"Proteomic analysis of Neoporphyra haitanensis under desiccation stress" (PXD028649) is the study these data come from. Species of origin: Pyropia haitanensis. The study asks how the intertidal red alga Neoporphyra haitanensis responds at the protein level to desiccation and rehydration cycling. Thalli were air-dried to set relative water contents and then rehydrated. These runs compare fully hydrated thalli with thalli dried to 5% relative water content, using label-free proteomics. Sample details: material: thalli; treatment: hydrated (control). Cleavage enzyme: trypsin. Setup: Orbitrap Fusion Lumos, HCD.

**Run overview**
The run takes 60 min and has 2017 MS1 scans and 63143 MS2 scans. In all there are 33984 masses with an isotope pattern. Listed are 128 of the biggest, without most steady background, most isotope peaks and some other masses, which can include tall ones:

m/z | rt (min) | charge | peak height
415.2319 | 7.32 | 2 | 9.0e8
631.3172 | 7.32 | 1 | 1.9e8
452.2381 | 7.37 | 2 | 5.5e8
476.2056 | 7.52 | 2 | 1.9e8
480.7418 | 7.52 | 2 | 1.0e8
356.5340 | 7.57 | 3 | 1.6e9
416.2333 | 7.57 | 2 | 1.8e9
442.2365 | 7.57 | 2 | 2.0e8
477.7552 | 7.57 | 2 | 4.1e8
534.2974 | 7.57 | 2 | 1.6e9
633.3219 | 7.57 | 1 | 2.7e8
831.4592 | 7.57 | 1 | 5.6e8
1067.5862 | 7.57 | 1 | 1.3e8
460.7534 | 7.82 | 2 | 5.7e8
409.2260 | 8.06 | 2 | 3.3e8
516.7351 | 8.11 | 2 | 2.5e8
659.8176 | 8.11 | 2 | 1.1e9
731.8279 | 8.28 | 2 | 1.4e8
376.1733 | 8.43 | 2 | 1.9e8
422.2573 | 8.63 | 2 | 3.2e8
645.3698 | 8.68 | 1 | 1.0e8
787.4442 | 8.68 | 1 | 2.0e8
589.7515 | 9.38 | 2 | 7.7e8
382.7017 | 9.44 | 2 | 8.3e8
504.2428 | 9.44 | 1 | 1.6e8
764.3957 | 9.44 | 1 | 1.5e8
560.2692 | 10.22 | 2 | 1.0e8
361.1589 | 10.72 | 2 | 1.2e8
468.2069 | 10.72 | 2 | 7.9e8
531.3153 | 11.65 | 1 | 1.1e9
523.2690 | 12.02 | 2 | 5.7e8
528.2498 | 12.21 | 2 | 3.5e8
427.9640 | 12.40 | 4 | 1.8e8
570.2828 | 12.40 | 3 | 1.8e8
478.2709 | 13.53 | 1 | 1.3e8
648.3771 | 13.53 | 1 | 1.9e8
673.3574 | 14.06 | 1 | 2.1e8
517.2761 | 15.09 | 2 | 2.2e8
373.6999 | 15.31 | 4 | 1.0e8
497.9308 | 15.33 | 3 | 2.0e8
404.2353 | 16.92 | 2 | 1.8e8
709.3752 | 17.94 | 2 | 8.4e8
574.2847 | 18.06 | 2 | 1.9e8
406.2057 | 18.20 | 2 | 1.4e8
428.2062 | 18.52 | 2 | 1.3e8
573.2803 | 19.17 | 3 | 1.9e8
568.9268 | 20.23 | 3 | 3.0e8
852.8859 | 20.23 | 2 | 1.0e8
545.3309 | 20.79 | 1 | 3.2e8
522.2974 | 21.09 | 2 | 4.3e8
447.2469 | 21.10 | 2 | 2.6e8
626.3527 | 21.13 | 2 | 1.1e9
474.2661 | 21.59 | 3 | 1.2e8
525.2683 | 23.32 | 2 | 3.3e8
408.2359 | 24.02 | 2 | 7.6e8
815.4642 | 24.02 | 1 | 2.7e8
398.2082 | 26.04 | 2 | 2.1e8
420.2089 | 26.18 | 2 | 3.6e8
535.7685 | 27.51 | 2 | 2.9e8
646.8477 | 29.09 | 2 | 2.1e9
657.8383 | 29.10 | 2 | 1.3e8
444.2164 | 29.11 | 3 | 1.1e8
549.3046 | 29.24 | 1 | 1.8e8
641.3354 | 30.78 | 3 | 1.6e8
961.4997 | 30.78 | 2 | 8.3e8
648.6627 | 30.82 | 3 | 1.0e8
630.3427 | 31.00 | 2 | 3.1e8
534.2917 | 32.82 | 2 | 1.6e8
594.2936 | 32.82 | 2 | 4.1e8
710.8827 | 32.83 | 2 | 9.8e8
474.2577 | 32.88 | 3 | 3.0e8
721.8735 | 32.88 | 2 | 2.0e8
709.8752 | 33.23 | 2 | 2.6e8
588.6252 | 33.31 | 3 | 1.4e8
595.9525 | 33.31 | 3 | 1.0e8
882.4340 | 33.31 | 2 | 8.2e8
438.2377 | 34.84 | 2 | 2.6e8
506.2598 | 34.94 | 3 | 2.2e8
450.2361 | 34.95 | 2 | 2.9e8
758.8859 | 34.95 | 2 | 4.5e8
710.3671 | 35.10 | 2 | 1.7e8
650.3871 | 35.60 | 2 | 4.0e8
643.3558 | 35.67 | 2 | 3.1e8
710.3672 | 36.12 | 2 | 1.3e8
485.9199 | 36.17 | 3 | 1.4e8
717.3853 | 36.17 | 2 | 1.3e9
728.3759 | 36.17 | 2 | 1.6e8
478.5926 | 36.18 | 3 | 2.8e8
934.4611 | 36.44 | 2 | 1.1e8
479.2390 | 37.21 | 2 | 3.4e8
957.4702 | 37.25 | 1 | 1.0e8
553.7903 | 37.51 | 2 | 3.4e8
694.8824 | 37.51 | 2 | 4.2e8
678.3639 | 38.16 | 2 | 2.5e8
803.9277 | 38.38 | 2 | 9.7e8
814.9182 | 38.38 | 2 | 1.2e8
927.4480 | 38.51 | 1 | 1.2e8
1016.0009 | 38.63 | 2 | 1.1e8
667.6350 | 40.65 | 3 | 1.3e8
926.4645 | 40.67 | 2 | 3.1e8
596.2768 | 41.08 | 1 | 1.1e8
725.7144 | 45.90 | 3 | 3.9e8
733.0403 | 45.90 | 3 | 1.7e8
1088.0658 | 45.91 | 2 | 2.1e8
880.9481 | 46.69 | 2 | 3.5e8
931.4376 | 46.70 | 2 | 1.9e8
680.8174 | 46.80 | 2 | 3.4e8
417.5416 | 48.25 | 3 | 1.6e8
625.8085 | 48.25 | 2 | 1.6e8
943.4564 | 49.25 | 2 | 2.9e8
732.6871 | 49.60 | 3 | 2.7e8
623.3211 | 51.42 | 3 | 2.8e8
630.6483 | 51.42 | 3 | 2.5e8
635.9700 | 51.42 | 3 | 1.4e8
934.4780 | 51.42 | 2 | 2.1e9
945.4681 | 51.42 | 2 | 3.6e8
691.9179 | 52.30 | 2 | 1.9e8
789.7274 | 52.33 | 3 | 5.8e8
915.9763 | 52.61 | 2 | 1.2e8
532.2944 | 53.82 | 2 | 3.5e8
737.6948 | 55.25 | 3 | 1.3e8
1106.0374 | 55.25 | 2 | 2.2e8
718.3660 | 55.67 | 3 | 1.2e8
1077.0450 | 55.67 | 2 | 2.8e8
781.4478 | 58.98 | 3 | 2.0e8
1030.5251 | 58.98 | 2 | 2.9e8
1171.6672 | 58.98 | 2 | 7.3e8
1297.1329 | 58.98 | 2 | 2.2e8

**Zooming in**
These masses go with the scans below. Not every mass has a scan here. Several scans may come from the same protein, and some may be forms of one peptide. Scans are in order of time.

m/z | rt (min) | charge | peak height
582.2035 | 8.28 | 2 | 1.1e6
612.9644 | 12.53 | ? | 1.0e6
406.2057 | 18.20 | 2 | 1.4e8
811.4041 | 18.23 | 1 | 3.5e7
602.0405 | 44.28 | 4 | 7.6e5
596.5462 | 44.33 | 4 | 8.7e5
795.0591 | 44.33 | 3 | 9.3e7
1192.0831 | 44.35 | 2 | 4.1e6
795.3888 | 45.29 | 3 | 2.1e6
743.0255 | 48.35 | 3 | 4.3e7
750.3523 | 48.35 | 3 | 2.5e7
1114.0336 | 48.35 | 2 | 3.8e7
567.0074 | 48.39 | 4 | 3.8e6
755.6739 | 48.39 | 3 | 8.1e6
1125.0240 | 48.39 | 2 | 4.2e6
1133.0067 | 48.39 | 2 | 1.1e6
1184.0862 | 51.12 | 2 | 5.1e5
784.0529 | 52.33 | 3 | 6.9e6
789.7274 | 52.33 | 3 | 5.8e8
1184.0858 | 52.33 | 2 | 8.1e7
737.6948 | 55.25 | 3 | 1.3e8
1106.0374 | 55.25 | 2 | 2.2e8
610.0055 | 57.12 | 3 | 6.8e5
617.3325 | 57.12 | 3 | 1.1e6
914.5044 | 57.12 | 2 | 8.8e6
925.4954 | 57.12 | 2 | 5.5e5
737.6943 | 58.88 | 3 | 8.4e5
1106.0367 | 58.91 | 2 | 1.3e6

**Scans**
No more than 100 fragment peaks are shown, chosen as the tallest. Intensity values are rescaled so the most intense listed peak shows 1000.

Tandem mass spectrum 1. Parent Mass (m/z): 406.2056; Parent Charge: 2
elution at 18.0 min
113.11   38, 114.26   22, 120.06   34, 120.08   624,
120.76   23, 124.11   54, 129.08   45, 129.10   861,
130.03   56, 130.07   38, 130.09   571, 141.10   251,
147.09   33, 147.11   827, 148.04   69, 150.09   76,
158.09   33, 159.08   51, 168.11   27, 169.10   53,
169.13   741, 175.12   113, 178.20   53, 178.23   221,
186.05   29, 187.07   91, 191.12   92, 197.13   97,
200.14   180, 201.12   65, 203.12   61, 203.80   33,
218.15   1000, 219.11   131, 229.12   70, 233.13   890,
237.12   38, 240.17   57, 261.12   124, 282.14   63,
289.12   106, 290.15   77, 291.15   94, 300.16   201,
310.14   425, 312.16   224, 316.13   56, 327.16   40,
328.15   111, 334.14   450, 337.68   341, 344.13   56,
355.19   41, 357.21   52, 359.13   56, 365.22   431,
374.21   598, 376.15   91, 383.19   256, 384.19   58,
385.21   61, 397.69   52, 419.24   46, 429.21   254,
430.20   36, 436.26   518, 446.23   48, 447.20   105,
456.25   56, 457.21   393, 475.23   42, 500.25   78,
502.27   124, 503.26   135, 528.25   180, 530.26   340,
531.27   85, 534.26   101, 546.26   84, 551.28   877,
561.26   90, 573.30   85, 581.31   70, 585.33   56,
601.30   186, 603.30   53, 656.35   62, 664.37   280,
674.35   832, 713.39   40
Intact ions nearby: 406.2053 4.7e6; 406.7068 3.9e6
Fragment annotation: y1+ (147.11) | y2+ (218.15) | y3+ (365.22) | y4+ (436.26) | y5+ (551.28) | y6+ (664.37) | b2+ (261.12) | b3+ (376.15) | b4+ (447.20) | y1-H2O+ (129.10) | y1-NH3+ (130.09) | y2-H2O+ (200.14) | y2-NH3+ (201.12) | y4-NH3+ (419.24) | y5-NH3+ (534.26) | b2-CH4SO+ (197.13) | b3-CH4SO+ (312.16) | b4-CH4SO+ (383.19) | b5-CH4SO+ (530.26) | a2+ (233.13) | precursor-CH4SO++ (374.21) | precursor-NH3++ (397.69) | int. AFA (290.15) | int. LDA (300.16) | int. DAF (334.14) | immonium F (120.08)
Leading candidate: M[Oxidation]LDAFAK, confident
Source protein: C-phycocyanin beta chain (cpcB, Q1XDB0, Pyropia yezoensis)

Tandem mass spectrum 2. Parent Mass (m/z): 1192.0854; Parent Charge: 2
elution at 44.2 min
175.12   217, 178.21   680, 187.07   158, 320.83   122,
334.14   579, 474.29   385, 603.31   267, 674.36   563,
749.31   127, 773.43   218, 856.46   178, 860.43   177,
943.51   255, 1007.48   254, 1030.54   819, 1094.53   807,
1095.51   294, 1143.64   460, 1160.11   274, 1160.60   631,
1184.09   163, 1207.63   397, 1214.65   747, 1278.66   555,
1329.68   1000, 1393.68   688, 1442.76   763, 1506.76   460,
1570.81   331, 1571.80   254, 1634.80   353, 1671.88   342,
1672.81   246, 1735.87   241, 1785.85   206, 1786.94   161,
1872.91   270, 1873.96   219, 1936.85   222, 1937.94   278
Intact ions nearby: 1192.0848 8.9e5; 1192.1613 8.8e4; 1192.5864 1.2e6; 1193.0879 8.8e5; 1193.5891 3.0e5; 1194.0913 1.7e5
Fragment annotation: y1+ (175.12) | y4+ (474.29) | y5+ (603.31) | y6+ (674.36) | y7+ (773.43) | y9+ (1007.48) | y10+ (1094.53) | y11+ (1207.63) | y12+ (1278.66) | y13+ (1393.68) | y14+ (1506.76) | y15+ (1634.80) | y16+ (1735.87) | b2+ (187.07) | b3+ (334.14) | y10-CH4SO+ (1030.54) | y12-CH4SO+ (1214.65) | y13-CH4SO+ (1329.68) | y14-CH4SO+ (1442.76) | y16-CH4SO+ (1671.88)
Leading candidate: GEFLSNTQLDALSSM[Oxidation]VAEGNKR, confident
Source protein: C-phycocyanin beta chain (cpcB, Q1XDB0, Pyropia yezoensis)

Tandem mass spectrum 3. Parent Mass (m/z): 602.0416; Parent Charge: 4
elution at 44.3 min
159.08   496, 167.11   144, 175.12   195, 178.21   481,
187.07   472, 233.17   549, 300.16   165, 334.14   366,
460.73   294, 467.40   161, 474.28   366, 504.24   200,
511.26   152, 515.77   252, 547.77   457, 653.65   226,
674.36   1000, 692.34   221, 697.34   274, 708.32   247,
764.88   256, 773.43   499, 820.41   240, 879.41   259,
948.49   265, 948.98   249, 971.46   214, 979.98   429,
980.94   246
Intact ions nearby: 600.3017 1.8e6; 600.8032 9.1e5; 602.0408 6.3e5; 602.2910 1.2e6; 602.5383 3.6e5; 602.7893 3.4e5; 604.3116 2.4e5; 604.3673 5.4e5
Compared with scan 2, this peptide measures about 21.98 Da heavier. Recurring here: that scan's b2+, b3+, y1+, y4+, y6+ and y7+.
Fragment annotation: y1+ (175.12) | y4+ (474.28) | y6+ (674.36) | y7+ (773.43) | y8++ (460.73) | y9++ (504.24) | y10++ (547.77) | y13++ (708.32) | y14++ (764.88) | y18++ (979.98) | y18+++ (653.65) | b2+ (187.07) | b3+ (334.14) | y10-CH4SO++ (515.77) | y15-NH3++ (820.41) | y18-NH3++ (971.46) | a2+ (159.08) | int. VAE (300.16)
Leading candidate: GEFLSNTQLDALSSM[Oxidation]VAEGNKR plus a sodium ion in place of a proton (+21.982 Da), site not determined, fairly confident
Source protein: C-phycocyanin beta chain (cpcB, Q1XDB0, Pyropia yezoensis)

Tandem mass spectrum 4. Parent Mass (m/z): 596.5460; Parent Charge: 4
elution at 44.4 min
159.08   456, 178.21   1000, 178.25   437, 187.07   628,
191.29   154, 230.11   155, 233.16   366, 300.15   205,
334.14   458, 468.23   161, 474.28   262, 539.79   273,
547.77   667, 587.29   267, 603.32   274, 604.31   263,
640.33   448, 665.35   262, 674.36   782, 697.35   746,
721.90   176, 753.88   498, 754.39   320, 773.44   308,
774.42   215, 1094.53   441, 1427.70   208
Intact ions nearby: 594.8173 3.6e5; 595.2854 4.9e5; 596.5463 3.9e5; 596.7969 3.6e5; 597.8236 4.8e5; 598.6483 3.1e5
Same neutral mass as scan 2, at another charge and at about the same time. Shared peaks include scan 2's b2+, b3+, y4+, y5+, y6+ and y10+.
Fragment annotation: y4+ (474.28) | y5+ (603.32) | y6+ (674.36) | y10+ (1094.53) | y10++ (547.77) | y11++ (604.31) | y13++ (697.35) | y14++ (753.88) | b2+ (187.07) | b3+ (334.14) | a2+ (159.08)
Leading candidate: GEFLSNTQLDALSSM[Oxidation]VAEGNKR, fairly confident
Source protein: C-phycocyanin beta chain (cpcB, Q1XDB0, Pyropia yezoensis)

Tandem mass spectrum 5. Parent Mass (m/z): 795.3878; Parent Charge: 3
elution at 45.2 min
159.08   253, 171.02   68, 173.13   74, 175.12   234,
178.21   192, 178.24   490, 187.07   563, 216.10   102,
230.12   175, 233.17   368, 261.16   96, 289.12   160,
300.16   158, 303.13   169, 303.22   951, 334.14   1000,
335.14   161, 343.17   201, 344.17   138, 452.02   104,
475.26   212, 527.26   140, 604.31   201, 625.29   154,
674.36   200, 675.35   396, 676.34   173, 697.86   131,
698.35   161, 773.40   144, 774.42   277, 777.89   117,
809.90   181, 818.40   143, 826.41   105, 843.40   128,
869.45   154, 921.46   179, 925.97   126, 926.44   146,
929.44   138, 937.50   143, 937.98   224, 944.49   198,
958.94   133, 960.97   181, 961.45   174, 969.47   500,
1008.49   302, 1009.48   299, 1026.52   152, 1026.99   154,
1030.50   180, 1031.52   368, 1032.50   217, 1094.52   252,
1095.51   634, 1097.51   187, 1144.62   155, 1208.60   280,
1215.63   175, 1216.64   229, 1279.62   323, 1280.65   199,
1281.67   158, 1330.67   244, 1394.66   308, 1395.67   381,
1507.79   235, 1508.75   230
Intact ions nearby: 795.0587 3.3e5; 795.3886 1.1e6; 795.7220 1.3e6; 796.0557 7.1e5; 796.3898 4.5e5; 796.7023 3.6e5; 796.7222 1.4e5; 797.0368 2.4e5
Compared with scan 2, this peptide measures about 0.99 Da heavier. Shared peaks include scan 2's b2+, b3+ and y1+. Shifted by that mass: scan 2's y4+ to 475.26, y5+ to 604.31, y6+ to 675.35, y7+ to 774.42, y10+ to 1095.51.
Fragment annotation: y1+ (175.12) | y2+ (303.22) | y4+ (475.26) | y5+ (604.31) | y6+ (675.35) | y7+ (774.42) | y8+ (921.46) | y9+ (1008.49) | y10+ (1095.51) | y11+ (1208.60) | y12+ (1279.62) | y13+ (1394.66) | y15++ (818.40) | y17++ (925.97) | y18++ (969.47) | b2+ (187.07) | b3+ (334.14) | y9-CH4SO+ (944.49) | y10-CH4SO+ (1031.52) | y12-CH4SO+ (1215.63) | y13-CH4SO+ (1330.67) | y15-NH3++ (809.90) | y18-NH3++ (960.97) | a2+ (159.08) | int. NT (216.10) | int. TQ (230.12) | int. FL-CO (233.17) | int. FL (261.16) | int. LDA (300.16) | int. SNT (303.13) | y12-CH4SO+ isotope (1216.64) | y13+ isotope (1395.67)
Leading candidate: GEFLSNTQLDALSSM[Oxidation]VAEGN[Deamidated]KR, confident
Source protein: C-phycocyanin beta chain (cpcB, Q1XDB0, Pyropia yezoensis)

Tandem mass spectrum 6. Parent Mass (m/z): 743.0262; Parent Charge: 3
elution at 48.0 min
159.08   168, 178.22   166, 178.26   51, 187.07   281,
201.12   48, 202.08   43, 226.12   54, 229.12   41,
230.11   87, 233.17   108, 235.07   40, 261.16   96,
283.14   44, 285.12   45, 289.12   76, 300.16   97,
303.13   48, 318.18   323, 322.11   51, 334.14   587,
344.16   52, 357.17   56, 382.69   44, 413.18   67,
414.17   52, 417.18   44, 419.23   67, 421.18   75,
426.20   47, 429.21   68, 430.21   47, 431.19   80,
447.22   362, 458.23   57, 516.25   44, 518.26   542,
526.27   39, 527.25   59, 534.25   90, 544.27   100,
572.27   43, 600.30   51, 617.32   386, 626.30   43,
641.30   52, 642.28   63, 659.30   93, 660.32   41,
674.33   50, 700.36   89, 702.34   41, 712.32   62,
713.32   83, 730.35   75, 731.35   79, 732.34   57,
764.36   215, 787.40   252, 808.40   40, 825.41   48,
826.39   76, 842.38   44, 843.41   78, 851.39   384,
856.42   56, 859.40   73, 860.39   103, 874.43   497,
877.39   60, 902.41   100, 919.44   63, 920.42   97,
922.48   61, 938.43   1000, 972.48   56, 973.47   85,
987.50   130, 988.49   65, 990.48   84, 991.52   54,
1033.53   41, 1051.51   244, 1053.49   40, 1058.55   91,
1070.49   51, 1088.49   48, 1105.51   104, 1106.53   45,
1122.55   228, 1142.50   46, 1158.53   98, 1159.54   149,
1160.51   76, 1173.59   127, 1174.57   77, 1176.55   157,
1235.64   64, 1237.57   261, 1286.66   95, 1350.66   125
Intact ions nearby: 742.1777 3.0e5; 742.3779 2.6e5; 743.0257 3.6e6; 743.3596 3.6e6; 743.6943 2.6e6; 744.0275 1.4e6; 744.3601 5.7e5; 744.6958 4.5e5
Relative to scan 4, this peptide measures about 156.10 Da lighter. Shared peaks include that scan's b2+ and b3+. Moved by the same mass: scan 4's y4+ to 318.18 (y3+ here), y6+ to 518.26 (y5+ here), y10+ to 938.43 (y9+ here).
Fragment annotation: y2+ (261.16) | y3+ (318.18) | y5+ (518.26) | y6+ (617.32) | y7+ (764.36) | y7++ (382.69) | y8+ (851.39) | y8++ (426.20) | y9+ (938.43) | y10+ (1051.51) | y11+ (1122.55) | y12+ (1237.57) | y13+ (1350.66) | b2+ (187.07) | b3+ (334.14) | b4+ (447.22) | b5+ (534.25) | b9+ (990.48) | b10+ (1105.51) | b11+ (1176.55) | y6-NH3+ (600.30) | y6-H2O++ (300.16) | y7-CH4SO+ (700.36) | y8-CH4SO+ (787.40) | y9-CH4SO+ (874.43) | y9-H2O+ (920.42) | y11-CH4SO+ (1058.55) | y13-CH4SO+ (1286.66) | b4-H2O+ (429.21) | b5-H2O+ (516.25) | b8-H2O+ (859.40) | b8-NH3+ (860.39) | b9-H2O+ (972.48) | b9-NH3+ (973.47) | b10-NH3+ (1088.49) | b11-NH3+ (1159.54) | a2+ (159.08) | a4+ (419.23) | int. LS (201.12) | int. SN (202.08) | int. LD (229.12) | int. TQ (230.11) | int. SM[Oxidation] (235.07) | int. SNT-H2O (285.12) | int. SNT (303.13) | int. SSM[Oxidation] (322.11) | int. NTQ (344.16) | int. SSM[Oxidation]V (421.18) | int. SNTQ (431.19)
Leading candidate: GEFLSNTQLDALSSM[Oxidation]VAEGNK, confident
Source protein: C-phycocyanin beta chain (cpcB, Q1XDB0, Pyropia yezoensis)

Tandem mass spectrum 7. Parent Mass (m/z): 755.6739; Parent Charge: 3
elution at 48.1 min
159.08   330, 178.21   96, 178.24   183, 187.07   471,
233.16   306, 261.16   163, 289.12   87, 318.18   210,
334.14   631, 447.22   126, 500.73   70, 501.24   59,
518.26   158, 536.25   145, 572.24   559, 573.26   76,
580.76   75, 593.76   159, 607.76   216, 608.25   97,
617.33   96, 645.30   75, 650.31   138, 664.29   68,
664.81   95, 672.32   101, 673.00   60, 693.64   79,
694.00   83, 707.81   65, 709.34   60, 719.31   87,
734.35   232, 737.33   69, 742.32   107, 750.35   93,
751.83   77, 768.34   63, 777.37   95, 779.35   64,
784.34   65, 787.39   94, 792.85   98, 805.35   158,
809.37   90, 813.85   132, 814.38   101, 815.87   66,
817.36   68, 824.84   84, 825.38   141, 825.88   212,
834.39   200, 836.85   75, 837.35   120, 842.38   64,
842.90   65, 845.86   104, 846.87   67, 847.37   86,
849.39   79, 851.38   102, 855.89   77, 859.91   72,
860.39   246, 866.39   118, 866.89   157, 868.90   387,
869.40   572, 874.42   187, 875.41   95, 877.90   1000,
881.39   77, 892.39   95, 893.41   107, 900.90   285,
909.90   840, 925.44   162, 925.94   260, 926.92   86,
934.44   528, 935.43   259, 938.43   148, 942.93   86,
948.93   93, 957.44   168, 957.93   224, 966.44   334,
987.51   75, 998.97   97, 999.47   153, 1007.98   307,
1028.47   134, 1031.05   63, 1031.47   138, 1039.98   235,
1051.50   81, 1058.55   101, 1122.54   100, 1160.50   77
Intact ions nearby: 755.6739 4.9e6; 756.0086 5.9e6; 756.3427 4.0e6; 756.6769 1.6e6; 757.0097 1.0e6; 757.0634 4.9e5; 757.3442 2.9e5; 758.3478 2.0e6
Against scan 6, this peptide measures about 37.94 Da heavier. Shared peaks include that scan's y2+, y3+, y5+, y6+, y8+, y9+, y10+ and y11+.
Fragment annotation: y2+ (261.16) | y3+ (318.18) | y5+ (518.26) | y6+ (617.33) | y8+ (851.38) | y9+ (938.43) | y10+ (1051.50) | y11+ (1122.54) | y15++ (809.37) | y16++ (866.39) | y17++ (909.90) | y18++ (966.44) | y19++ (1039.98) | b2+ (187.07) | b3+ (334.14) | b4+ (447.22) | y5-NH3+ (501.24) | y8-NH3+ (834.39) | y11-CH4SO+ (1058.55) | y17-CH4SO++ (877.90) | y17-H2O++ (900.90) | y18-CH4SO++ (934.44) | y18-H2O++ (957.44) | y18-NH3++ (957.93) | y19-CH4SO++ (1007.98) | y19-NH3++ (1031.47) | b8-NH3+ (860.39) | a2+ (159.08) | precursor-CH4SO+++ (734.35) | y16++ isotope (866.89)
Leading candidate: GEFLSNTQLDALSSM[Oxidation]VAEGNK plus a calcium ion in place of two protons (+37.947 Da), site not determined, fairly confident
Source protein: C-phycocyanin beta chain (cpcB, Q1XDB0, Pyropia yezoensis)

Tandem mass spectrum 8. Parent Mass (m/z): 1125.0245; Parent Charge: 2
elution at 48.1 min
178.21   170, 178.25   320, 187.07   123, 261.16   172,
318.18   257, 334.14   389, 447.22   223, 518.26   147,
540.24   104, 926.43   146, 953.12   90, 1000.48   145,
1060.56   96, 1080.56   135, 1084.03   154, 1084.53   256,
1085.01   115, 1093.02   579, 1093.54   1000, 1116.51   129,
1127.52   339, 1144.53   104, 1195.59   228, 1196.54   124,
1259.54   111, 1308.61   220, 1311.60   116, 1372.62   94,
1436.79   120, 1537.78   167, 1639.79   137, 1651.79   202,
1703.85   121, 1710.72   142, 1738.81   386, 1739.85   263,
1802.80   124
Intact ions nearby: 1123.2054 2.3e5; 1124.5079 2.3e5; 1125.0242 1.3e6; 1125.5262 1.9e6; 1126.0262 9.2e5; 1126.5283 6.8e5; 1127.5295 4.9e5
Compared with scan 6, this peptide measures about 21.98 Da heavier. Recurring here: that scan's b2+, b3+, b4+, y2+, y3+ and y5+. Shifted by that mass: scan 6's y12+ to 1259.54, y13+ to 1372.62.
Fragment annotation: y2+ (261.16) | y3+ (318.18) | y5+ (518.26) | y12+ (1259.54) | y13+ (1372.62) | b2+ (187.07) | b3+ (334.14) | b4+ (447.22) | b10+ (1127.52) | b12+ (1311.60) | b17+ (1802.80) | y16-CH4SO+ (1651.79) | precursor-CH4SO++ (1093.02) | precursor-NH3++ (1116.51)
Leading candidate: GEFLSNTQLDALSSM[Oxidation]VAEGNK with a sodium ion in place of a proton (+21.982 Da) (unlocalised), fairly confident
Source protein: C-phycocyanin beta chain (cpcB, Q1XDB0, Pyropia yezoensis)

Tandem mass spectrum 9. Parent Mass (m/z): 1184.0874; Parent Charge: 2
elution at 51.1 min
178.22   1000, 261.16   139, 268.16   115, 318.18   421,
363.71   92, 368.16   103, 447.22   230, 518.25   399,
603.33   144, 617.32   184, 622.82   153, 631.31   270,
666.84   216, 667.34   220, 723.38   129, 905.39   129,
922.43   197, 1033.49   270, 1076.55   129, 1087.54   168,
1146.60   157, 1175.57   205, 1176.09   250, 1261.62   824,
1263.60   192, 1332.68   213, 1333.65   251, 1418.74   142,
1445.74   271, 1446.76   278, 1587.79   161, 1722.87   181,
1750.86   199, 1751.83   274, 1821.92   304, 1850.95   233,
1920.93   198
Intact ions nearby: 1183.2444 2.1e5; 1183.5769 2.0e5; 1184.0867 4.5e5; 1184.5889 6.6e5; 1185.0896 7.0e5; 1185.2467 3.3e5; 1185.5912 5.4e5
Relative to scan 6, the neutral mass is about 140.10 Da heavier. The peaks in common include that scan's y2+, y3+, y5+ and y6+.
Fragment annotation: y2+ (261.16) | y3+ (318.18) | y4+ (447.22) | y5+ (518.25) | y6+ (617.32) | y9+ (922.43) | b5+ (603.33) | b9+ (1033.49) | b10+ (1146.60) | b11+ (1261.62) | b11++ (631.31) | b12+ (1332.68) | b13+ (1445.74) | b13++ (723.38) | b16+ (1750.86) | b18+ (1920.93) | y9-NH3+ (905.39) | precursor-NH3++ (1175.57)
Leading candidate: RGEFLSNTQLDALSSMVAEGNK, confident
Source protein: C-phycocyanin beta chain (cpcB, Q1XDB0, Pyropia yezoensis)

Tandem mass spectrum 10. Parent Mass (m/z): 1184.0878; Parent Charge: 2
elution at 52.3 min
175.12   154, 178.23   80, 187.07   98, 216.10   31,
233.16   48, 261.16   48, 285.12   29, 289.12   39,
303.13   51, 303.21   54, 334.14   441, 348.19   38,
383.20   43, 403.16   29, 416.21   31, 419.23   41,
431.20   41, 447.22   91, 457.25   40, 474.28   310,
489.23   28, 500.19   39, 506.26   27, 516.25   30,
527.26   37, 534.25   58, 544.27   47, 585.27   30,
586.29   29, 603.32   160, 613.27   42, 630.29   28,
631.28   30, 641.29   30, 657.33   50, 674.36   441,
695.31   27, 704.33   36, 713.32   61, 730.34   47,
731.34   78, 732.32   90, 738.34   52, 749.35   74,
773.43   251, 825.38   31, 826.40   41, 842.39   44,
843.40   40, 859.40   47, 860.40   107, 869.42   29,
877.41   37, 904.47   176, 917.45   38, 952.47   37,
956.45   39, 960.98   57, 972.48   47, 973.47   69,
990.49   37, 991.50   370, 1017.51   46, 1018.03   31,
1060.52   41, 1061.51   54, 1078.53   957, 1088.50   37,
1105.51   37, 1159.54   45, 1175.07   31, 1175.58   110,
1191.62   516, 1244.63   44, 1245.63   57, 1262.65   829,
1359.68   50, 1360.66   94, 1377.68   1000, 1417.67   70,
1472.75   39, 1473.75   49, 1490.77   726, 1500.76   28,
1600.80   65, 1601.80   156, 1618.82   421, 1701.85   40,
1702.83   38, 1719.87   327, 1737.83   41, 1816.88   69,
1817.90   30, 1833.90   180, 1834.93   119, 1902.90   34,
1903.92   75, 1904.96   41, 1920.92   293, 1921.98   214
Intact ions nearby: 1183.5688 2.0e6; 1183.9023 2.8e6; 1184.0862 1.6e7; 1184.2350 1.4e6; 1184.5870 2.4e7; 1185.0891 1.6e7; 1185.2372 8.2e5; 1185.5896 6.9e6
Relative to scan 4, this peptide measures about 15.99 Da lighter. Shared peaks include that scan's b2+, b3+, y4+, y5+ and y6+. Moved by the same mass: scan 4's y10+ to 1078.53.
Fragment annotation: y1+ (175.12) | y2+ (303.21) | y4+ (474.28) | y5+ (603.32) | y6+ (674.36) | y7+ (773.43) | y8+ (904.47) | y9+ (991.50) | y10+ (1078.53) | y11+ (1191.62) | y12+ (1262.65) | y13+ (1377.68) | y14+ (1490.77) | y15+ (1618.82) | y16+ (1719.87) | y17+ (1833.90) | y17++ (917.45) | y18+ (1920.92) | y18++ (960.98) | y19++ (1017.51) | b2+ (187.07) | b3+ (334.14) | b4+ (447.22) | b5+ (534.25) | b7+ (749.35) | b8+ (877.41) | b9+ (990.49) | b10+ (1105.51) | y4-NH3+ (457.25) | y5-NH3+ (586.29) | y6-NH3+ (657.33) | y10-H2O+ (1060.52) | y10-NH3+ (1061.51) | y12-H2O+ (1244.63) | y12-NH3+ (1245.63) | y13-H2O+ (1359.68) | y13-NH3+ (1360.66) | y14-H2O+ (1472.75) | y14-NH3+ (1473.75) | y15-H2O+ (1600.80) | y15-NH3+ (1601.80) | y16-H2O+ (1701.85) | y16-NH3+ (1702.83) | y17-NH3+ (1816.88) | y18-NH3+ (1903.92) | y18-NH3++ (952.47) | b5-H2O+ (516.25) | b6-H2O+ (630.29) | b6-NH3+ (631.28) | b7-H2O+ (731.34) | b7-NH3+ (732.32) | b8-H2O+ (859.40) | b9-H2O+ (972.48) | b9-NH3+ (973.47) | b10-NH3+ (1088.50) | b11-NH3+ (1159.54) | a4+ (419.23) | a5+ (506.26) | precursor-H2O++ (1175.07) | precursor-NH3++ (1175.58) | int. NT (216.10) | int. FL-CO (233.16) | int. FL (261.16) | int. SNT-H2O (285.12) | int. SNT (303.13) | int. FLS (348.19) | int. MVAE (431.20)
Leading candidate: GEFLSNTQLDALSSMVAEGNKR, confident
Source protein: C-phycocyanin beta chain (cpcB, Q1XDB0, Pyropia yezoensis)

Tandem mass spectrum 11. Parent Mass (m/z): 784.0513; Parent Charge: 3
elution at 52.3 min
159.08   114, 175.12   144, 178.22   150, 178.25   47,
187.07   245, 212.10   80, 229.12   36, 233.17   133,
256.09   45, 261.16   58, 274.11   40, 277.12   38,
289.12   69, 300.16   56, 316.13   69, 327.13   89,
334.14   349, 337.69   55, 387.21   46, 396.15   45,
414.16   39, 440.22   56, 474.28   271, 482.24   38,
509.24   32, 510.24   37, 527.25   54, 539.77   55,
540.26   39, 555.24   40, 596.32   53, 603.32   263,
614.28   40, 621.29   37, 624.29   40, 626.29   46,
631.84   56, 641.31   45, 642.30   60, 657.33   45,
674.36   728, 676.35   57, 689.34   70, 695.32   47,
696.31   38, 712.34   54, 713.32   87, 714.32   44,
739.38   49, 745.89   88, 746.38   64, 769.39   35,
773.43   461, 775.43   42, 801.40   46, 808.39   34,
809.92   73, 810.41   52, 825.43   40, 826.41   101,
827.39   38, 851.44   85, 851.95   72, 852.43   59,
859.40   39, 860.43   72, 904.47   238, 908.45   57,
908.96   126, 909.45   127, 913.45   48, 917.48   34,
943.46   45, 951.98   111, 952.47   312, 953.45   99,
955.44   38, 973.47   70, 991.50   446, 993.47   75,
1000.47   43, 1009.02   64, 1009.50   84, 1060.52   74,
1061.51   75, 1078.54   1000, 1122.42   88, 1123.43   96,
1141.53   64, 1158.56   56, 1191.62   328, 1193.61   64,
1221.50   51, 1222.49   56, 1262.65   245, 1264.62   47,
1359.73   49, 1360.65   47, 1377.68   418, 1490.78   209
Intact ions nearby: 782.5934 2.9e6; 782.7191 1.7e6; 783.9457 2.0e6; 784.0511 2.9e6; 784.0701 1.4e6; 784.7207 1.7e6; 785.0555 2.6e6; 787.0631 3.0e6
Relative to scan 10, the neutral mass is about 17.03 Da lighter. Shared peaks include scan 10's y7+, y8+, y9+, y10+, y11+, y12+, y13+ and y14+. Moved by the same mass, divided by the ion's charge: scan 10's b9+ to 973.47, y18++ to 952.47, y19++ to 1009.02.
Fragment annotation: y1+ (175.12) | y4+ (474.28) | y5+ (603.32) | y6+ (674.36) | y6++ (337.69) | y7+ (773.43) | y7++ (387.21) | y8+ (904.47) | y9+ (991.50) | y10+ (1078.54) | y10++ (539.77) | y11+ (1191.62) | y11++ (596.32) | y12+ (1262.65) | y12++ (631.84) | y13+ (1377.68) | y13++ (689.34) | y14+ (1490.78) | y14++ (745.89) | y15++ (809.92) | y16++ (860.43) | y17++ (908.96) | y18++ (952.47) | y19++ (1009.02) | b2+ (187.07) | b3+ (334.14) | b9+ (973.47) | y6-NH3+ (657.33) | y10-H2O+ (1060.52) | y10-NH3+ (1061.51) | y13-NH3+ (1360.65) | y15-NH3++ (801.40) | y16-H2O++ (851.44) | y18-H2O++ (943.46) | b3-H2O+ (316.13) | b7-H2O+ (714.32) | b9-H2O+ (955.44) | b11-H2O+ (1141.53) | a2+ (159.08) | int. LD (229.12) | int. FL-CO (233.17) | int. FL (261.16) | int. EF (277.12) | int. LDA (300.16) | int. N[Ammonia-loss]TQ (327.13) | int. SN[Ammonia-loss]TQ (414.16)
Leading candidate: GEFLSN[Ammonia-loss]TQLDALSSMVAEGNKR, leaning
Source protein: C-phycocyanin beta chain (cpcB, Q1XDB0, Pyropia yezoensis), if the peptide is right

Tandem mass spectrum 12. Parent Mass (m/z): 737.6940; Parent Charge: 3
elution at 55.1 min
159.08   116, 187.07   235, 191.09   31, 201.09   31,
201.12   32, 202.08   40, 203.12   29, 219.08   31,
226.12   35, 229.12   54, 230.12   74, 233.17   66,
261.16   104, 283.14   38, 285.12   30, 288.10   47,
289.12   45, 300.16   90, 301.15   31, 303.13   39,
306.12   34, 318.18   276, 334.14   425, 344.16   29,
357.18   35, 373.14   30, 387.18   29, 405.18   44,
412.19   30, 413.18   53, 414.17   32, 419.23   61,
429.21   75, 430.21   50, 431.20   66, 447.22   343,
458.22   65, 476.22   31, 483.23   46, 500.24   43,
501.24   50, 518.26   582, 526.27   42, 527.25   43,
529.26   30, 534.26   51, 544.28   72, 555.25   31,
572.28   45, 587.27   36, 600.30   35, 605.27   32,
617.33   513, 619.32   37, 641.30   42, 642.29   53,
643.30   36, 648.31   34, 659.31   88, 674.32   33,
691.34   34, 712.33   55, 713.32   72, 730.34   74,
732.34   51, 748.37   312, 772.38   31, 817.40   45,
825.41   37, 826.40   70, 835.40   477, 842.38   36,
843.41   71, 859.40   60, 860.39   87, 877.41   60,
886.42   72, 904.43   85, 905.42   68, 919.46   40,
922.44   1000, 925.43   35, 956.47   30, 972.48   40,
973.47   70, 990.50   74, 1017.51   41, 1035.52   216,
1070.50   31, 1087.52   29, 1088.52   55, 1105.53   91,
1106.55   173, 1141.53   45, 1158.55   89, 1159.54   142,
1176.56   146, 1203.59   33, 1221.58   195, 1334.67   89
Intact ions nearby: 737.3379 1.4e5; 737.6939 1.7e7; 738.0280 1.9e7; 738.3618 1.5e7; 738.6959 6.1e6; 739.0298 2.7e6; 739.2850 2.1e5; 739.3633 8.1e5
Relative to scan 6, the neutral mass is about 16.00 Da lighter. Recurring here: scan 6's b5+, b9+, b10+, b11+, y2+, y3+, y5+ and y6+. Moved by the same mass: scan 6's y7+ to 748.37, y8+ to 835.40, y9+ to 922.44, y10+ to 1035.52, y11+ to 1106.55.
Fragment annotation: y2+ (261.16) | y3+ (318.18) | y5+ (518.26) | y6+ (617.33) | y7+ (748.37) | y8+ (835.40) | y9+ (922.44) | y10+ (1035.52) | y11+ (1106.55) | y12+ (1221.58) | y13+ (1334.67) | b2+ (187.07) | b3+ (334.14) | b4+ (447.22) | b5+ (534.26) | b6+ (648.31) | b8+ (877.41) | b9+ (990.50) | b10+ (1105.53) | b11+ (1176.56) | y3-NH3+ (301.15) | y5-H2O+ (500.24) | y5-NH3+ (501.24) | y6-NH3+ (600.30) | y8-H2O+ (817.40) | y9-H2O+ (904.43) | y9-NH3+ (905.42) | y10-H2O+ (1017.51) | y12-H2O+ (1203.59) | b4-H2O+ (429.21) | b8-H2O+ (859.40) | b8-NH3+ (860.39) | b9-H2O+ (972.48) | b9-NH3+ (973.47) | b10-H2O+ (1087.52) | b11-H2O+ (1158.55) | b11-NH3+ (1159.54) | a2+ (159.08) | a4+ (419.23) | int. SM-CO (191.09) | int. AE (201.09) | int. LS (201.12) | int. SN (202.08) | int. SM (219.08) | int. LD (229.12) | int. TQ (230.12) | int. SNT-H2O (285.12) | int. LDA (300.16) | int. SNT (303.13) | int. NTQ (344.16) | int. QLD (357.18) | int. SSMV (405.18) | int. SNTQ (431.20) | int. TQLD (458.22)
Leading candidate: GEFLSNTQLDALSSMVAEGNK, confident
Source protein: C-phycocyanin beta chain (cpcB, Q1XDB0, Pyropia yezoensis)

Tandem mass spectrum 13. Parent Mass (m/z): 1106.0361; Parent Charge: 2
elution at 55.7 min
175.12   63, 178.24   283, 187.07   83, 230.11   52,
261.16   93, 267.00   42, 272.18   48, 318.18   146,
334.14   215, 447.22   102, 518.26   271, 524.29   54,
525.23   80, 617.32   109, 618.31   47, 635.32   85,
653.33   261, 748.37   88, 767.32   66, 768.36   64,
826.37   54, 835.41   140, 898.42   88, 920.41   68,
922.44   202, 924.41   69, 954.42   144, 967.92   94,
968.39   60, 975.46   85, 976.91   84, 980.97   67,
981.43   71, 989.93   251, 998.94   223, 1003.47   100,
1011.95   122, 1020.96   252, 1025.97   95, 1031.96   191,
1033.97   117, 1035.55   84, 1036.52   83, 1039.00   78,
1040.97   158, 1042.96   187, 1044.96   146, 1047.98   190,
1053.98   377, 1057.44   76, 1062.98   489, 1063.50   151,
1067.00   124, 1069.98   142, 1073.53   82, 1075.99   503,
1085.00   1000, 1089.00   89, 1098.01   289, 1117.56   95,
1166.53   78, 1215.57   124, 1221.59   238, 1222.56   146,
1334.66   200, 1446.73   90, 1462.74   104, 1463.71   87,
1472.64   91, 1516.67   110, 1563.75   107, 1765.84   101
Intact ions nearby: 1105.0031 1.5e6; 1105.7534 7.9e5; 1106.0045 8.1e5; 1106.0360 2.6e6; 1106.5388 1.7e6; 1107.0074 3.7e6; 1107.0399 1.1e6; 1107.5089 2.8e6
The same neutral mass as scan 12, in a different charge state. The peaks in common include scan 12's y3+, y5+, y6+, y7+, y8+, y9+, y12+ and y13+.
Fragment annotation: y2+ (261.16) | y3+ (318.18) | y5+ (518.26) | y6+ (617.32) | y7+ (748.37) | y8+ (835.41) | y9+ (922.44) | y12+ (1221.59) | y13+ (1334.66) | y14+ (1462.74) | y15+ (1563.75) | b2+ (187.07) | b3+ (334.14) | b4+ (447.22) | b14+ (1463.71)
Leading candidate: GEFLSNTQLDALSSMVAEGNK, confident
Source protein: C-phycocyanin beta chain (cpcB, Q1XDB0, Pyropia yezoensis)

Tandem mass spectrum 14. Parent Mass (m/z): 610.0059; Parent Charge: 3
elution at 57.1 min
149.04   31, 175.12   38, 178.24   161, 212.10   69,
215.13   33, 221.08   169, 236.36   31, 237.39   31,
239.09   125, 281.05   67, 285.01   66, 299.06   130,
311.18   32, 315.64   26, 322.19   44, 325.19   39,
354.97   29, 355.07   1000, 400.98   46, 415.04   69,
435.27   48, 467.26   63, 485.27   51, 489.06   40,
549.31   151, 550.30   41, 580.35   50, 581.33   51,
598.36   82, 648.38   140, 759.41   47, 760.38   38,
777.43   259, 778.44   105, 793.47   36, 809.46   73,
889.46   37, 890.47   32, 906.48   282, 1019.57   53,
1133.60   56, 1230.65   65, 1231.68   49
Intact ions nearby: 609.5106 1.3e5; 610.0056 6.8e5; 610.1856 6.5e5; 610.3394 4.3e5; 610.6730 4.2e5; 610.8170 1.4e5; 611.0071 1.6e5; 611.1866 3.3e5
Fragment annotation: y1+ (175.12) | y2+ (322.19) | y3+ (435.27) | y4+ (549.31) | y5+ (648.38) | y6+ (777.43) | y7+ (906.48) | y8+ (1019.57) | y9+ (1133.60) | y10+ (1230.65) | b5+ (485.27) | b6+ (598.36) | b8+ (809.46) | y6-H2O+ (759.41) | y7-NH3+ (889.46) | b5-H2O+ (467.26) | b6-H2O+ (580.35) | b6-NH3+ (581.33)
Leading candidate: IGVNTLPNIEEVNIFR, confident
Source protein: Uncharacterized protein (I4F81_001902, A0ACC3BMX3, Pyropia yezoensis)

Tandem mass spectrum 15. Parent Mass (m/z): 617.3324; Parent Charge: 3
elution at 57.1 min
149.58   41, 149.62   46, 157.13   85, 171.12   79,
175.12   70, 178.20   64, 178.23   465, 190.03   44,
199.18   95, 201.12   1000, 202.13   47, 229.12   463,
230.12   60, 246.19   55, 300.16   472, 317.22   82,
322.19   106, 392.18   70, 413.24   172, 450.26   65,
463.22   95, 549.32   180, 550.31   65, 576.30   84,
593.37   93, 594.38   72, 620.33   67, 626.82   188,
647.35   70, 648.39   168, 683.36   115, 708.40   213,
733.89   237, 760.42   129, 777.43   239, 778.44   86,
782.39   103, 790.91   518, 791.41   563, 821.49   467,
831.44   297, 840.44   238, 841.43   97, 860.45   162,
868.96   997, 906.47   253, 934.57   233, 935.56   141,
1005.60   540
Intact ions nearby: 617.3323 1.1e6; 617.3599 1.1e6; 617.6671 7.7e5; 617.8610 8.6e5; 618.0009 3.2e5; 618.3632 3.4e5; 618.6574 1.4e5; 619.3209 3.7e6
Against scan 14, the neutral mass is about 21.98 Da heavier. Recurring here: scan 14's y1+, y2+, y4+, y5+ and y6+.
Fragment annotation: y1+ (175.12) | y2+ (322.19) | y4+ (549.32) | y5+ (648.39) | y6+ (777.43) | y10++ (626.82) | y11++ (683.36) | y12++ (733.89) | y13++ (790.91) | y14++ (840.44) | y15++ (868.96) | b2+ (171.12) | y13-NH3++ (782.39) | y14-H2O++ (831.44) | y15-NH3++ (860.45) | y13++ isotope (791.41)
Leading candidate: IGVNTLPNIEEVNIFR plus a sodium ion in place of a proton (+21.982 Da), site not determined, fairly confident
Source protein: Uncharacterized protein (I4F81_001902, A0ACC3BMX3, Pyropia yezoensis)

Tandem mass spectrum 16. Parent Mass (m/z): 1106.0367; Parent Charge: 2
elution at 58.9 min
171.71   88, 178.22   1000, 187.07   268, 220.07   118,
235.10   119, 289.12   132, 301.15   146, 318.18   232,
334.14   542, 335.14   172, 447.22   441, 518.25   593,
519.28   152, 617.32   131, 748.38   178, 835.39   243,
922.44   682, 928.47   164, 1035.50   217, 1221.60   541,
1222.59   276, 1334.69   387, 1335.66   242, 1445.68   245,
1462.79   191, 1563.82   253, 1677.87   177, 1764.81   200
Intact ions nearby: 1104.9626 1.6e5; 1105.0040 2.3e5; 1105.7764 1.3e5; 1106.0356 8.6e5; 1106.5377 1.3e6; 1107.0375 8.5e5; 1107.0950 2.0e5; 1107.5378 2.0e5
The same precursor as scan 13, but 3 min later. Recurring here: that scan's y3+, y5+, y6+, y7+, y8+, y9+, y12+ and y13+.
Fragment annotation: y3+ (318.18) | y5+ (518.25) | y6+ (617.32) | y7+ (748.38) | y8+ (835.39) | y9+ (922.44) | y10+ (1035.50) | y12+ (1221.60) | y13+ (1334.69) | y17+ (1764.81) | b2+ (187.07) | b3+ (334.14) | b4+ (447.22) | y3-NH3+ (301.15) | b14-H2O+ (1445.68)
Leading candidate: GEFLSNTQLDALSSMVAEGNK, confident
Source protein: C-phycocyanin beta chain (cpcB, Q1XDB0, Pyropia yezoensis)

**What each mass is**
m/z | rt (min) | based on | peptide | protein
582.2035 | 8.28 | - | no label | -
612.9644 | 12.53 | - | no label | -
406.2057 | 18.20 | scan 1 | M[Oxidation]LDAFAK | cpcB
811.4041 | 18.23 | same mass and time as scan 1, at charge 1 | M[Oxidation]LDAFAK | cpcB
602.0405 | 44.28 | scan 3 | GEFLSNTQLDALSSM[Oxidation]VAEGNKR with a sodium ion in place of a proton (+21.982 Da) (unlocalised) | cpcB
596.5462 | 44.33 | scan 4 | GEFLSNTQLDALSSM[Oxidation]VAEGNKR | cpcB
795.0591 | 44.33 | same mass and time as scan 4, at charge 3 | GEFLSNTQLDALSSM[Oxidation]VAEGNKR | cpcB
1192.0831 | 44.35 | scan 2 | GEFLSNTQLDALSSM[Oxidation]VAEGNKR | cpcB
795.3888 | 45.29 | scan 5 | GEFLSNTQLDALSSM[Oxidation]VAEGN[Deamidated]KR | cpcB
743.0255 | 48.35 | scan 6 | GEFLSNTQLDALSSM[Oxidation]VAEGNK | cpcB
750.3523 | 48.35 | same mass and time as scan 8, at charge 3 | GEFLSNTQLDALSSM[Oxidation]VAEGNK + a sodium ion in place of a proton (+21.982 Da) (site open) | cpcB
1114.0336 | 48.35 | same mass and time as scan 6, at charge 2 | GEFLSNTQLDALSSM[Oxidation]VAEGNK | cpcB
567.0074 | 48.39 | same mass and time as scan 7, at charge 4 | GEFLSNTQLDALSSM[Oxidation]VAEGNK plus a calcium ion in place of two protons (+37.947 Da), site not determined | cpcB
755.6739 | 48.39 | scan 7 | GEFLSNTQLDALSSM[Oxidation]VAEGNK + a calcium ion in place of two protons (+37.947 Da) (site open) | cpcB
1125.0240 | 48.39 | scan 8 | GEFLSNTQLDALSSM[Oxidation]VAEGNK plus a sodium ion in place of a proton (+21.982 Da), site not determined | cpcB
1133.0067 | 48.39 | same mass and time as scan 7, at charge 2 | GEFLSNTQLDALSSM[Oxidation]VAEGNK + a calcium ion in place of two protons (+37.947 Da) (site open) | cpcB
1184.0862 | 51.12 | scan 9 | RGEFLSNTQLDALSSMVAEGNK | cpcB
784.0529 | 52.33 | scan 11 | GEFLSN[Ammonia-loss]TQLDALSSMVAEGNKR (uncertain) | cpcB, if the peptide is right
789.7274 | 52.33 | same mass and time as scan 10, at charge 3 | GEFLSNTQLDALSSMVAEGNKR | cpcB
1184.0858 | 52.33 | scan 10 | GEFLSNTQLDALSSMVAEGNKR | cpcB
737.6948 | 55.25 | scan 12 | GEFLSNTQLDALSSMVAEGNK | cpcB
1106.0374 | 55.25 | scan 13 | GEFLSNTQLDALSSMVAEGNK | cpcB
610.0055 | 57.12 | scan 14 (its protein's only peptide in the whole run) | IGVNTLPNIEEVNIFR | Uncharacterized protein (A0ACC3BMX3) (rests on one peptide)
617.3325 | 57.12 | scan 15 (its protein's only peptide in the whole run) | IGVNTLPNIEEVNIFR with a sodium ion in place of a proton (+21.982 Da) (unlocalised) | Uncharacterized protein (A0ACC3BMX3) (rests on one peptide)
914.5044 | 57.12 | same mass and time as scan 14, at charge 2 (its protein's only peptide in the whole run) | IGVNTLPNIEEVNIFR | Uncharacterized protein (A0ACC3BMX3) (rests on one peptide)
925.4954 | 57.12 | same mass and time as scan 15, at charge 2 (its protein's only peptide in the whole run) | IGVNTLPNIEEVNIFR plus a sodium ion in place of a proton (+21.982 Da), site not determined | Uncharacterized protein (A0ACC3BMX3) (rests on one peptide)
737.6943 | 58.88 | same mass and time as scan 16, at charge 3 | GEFLSNTQLDALSSMVAEGNK | cpcB
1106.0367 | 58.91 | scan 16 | GEFLSNTQLDALSSMVAEGNK | cpcB

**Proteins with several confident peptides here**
- Scans 1, 2, 3, 4, 5, 6, 7, 8, 9, 10, 12, 13 and 16: 4 peptides of C-phycocyanin beta chain (cpcB, Q1XDB0, Pyropia yezoensis). These scans cover residues 1-7 and 15-37 of its 172 residues. Scan 11 may belong here too.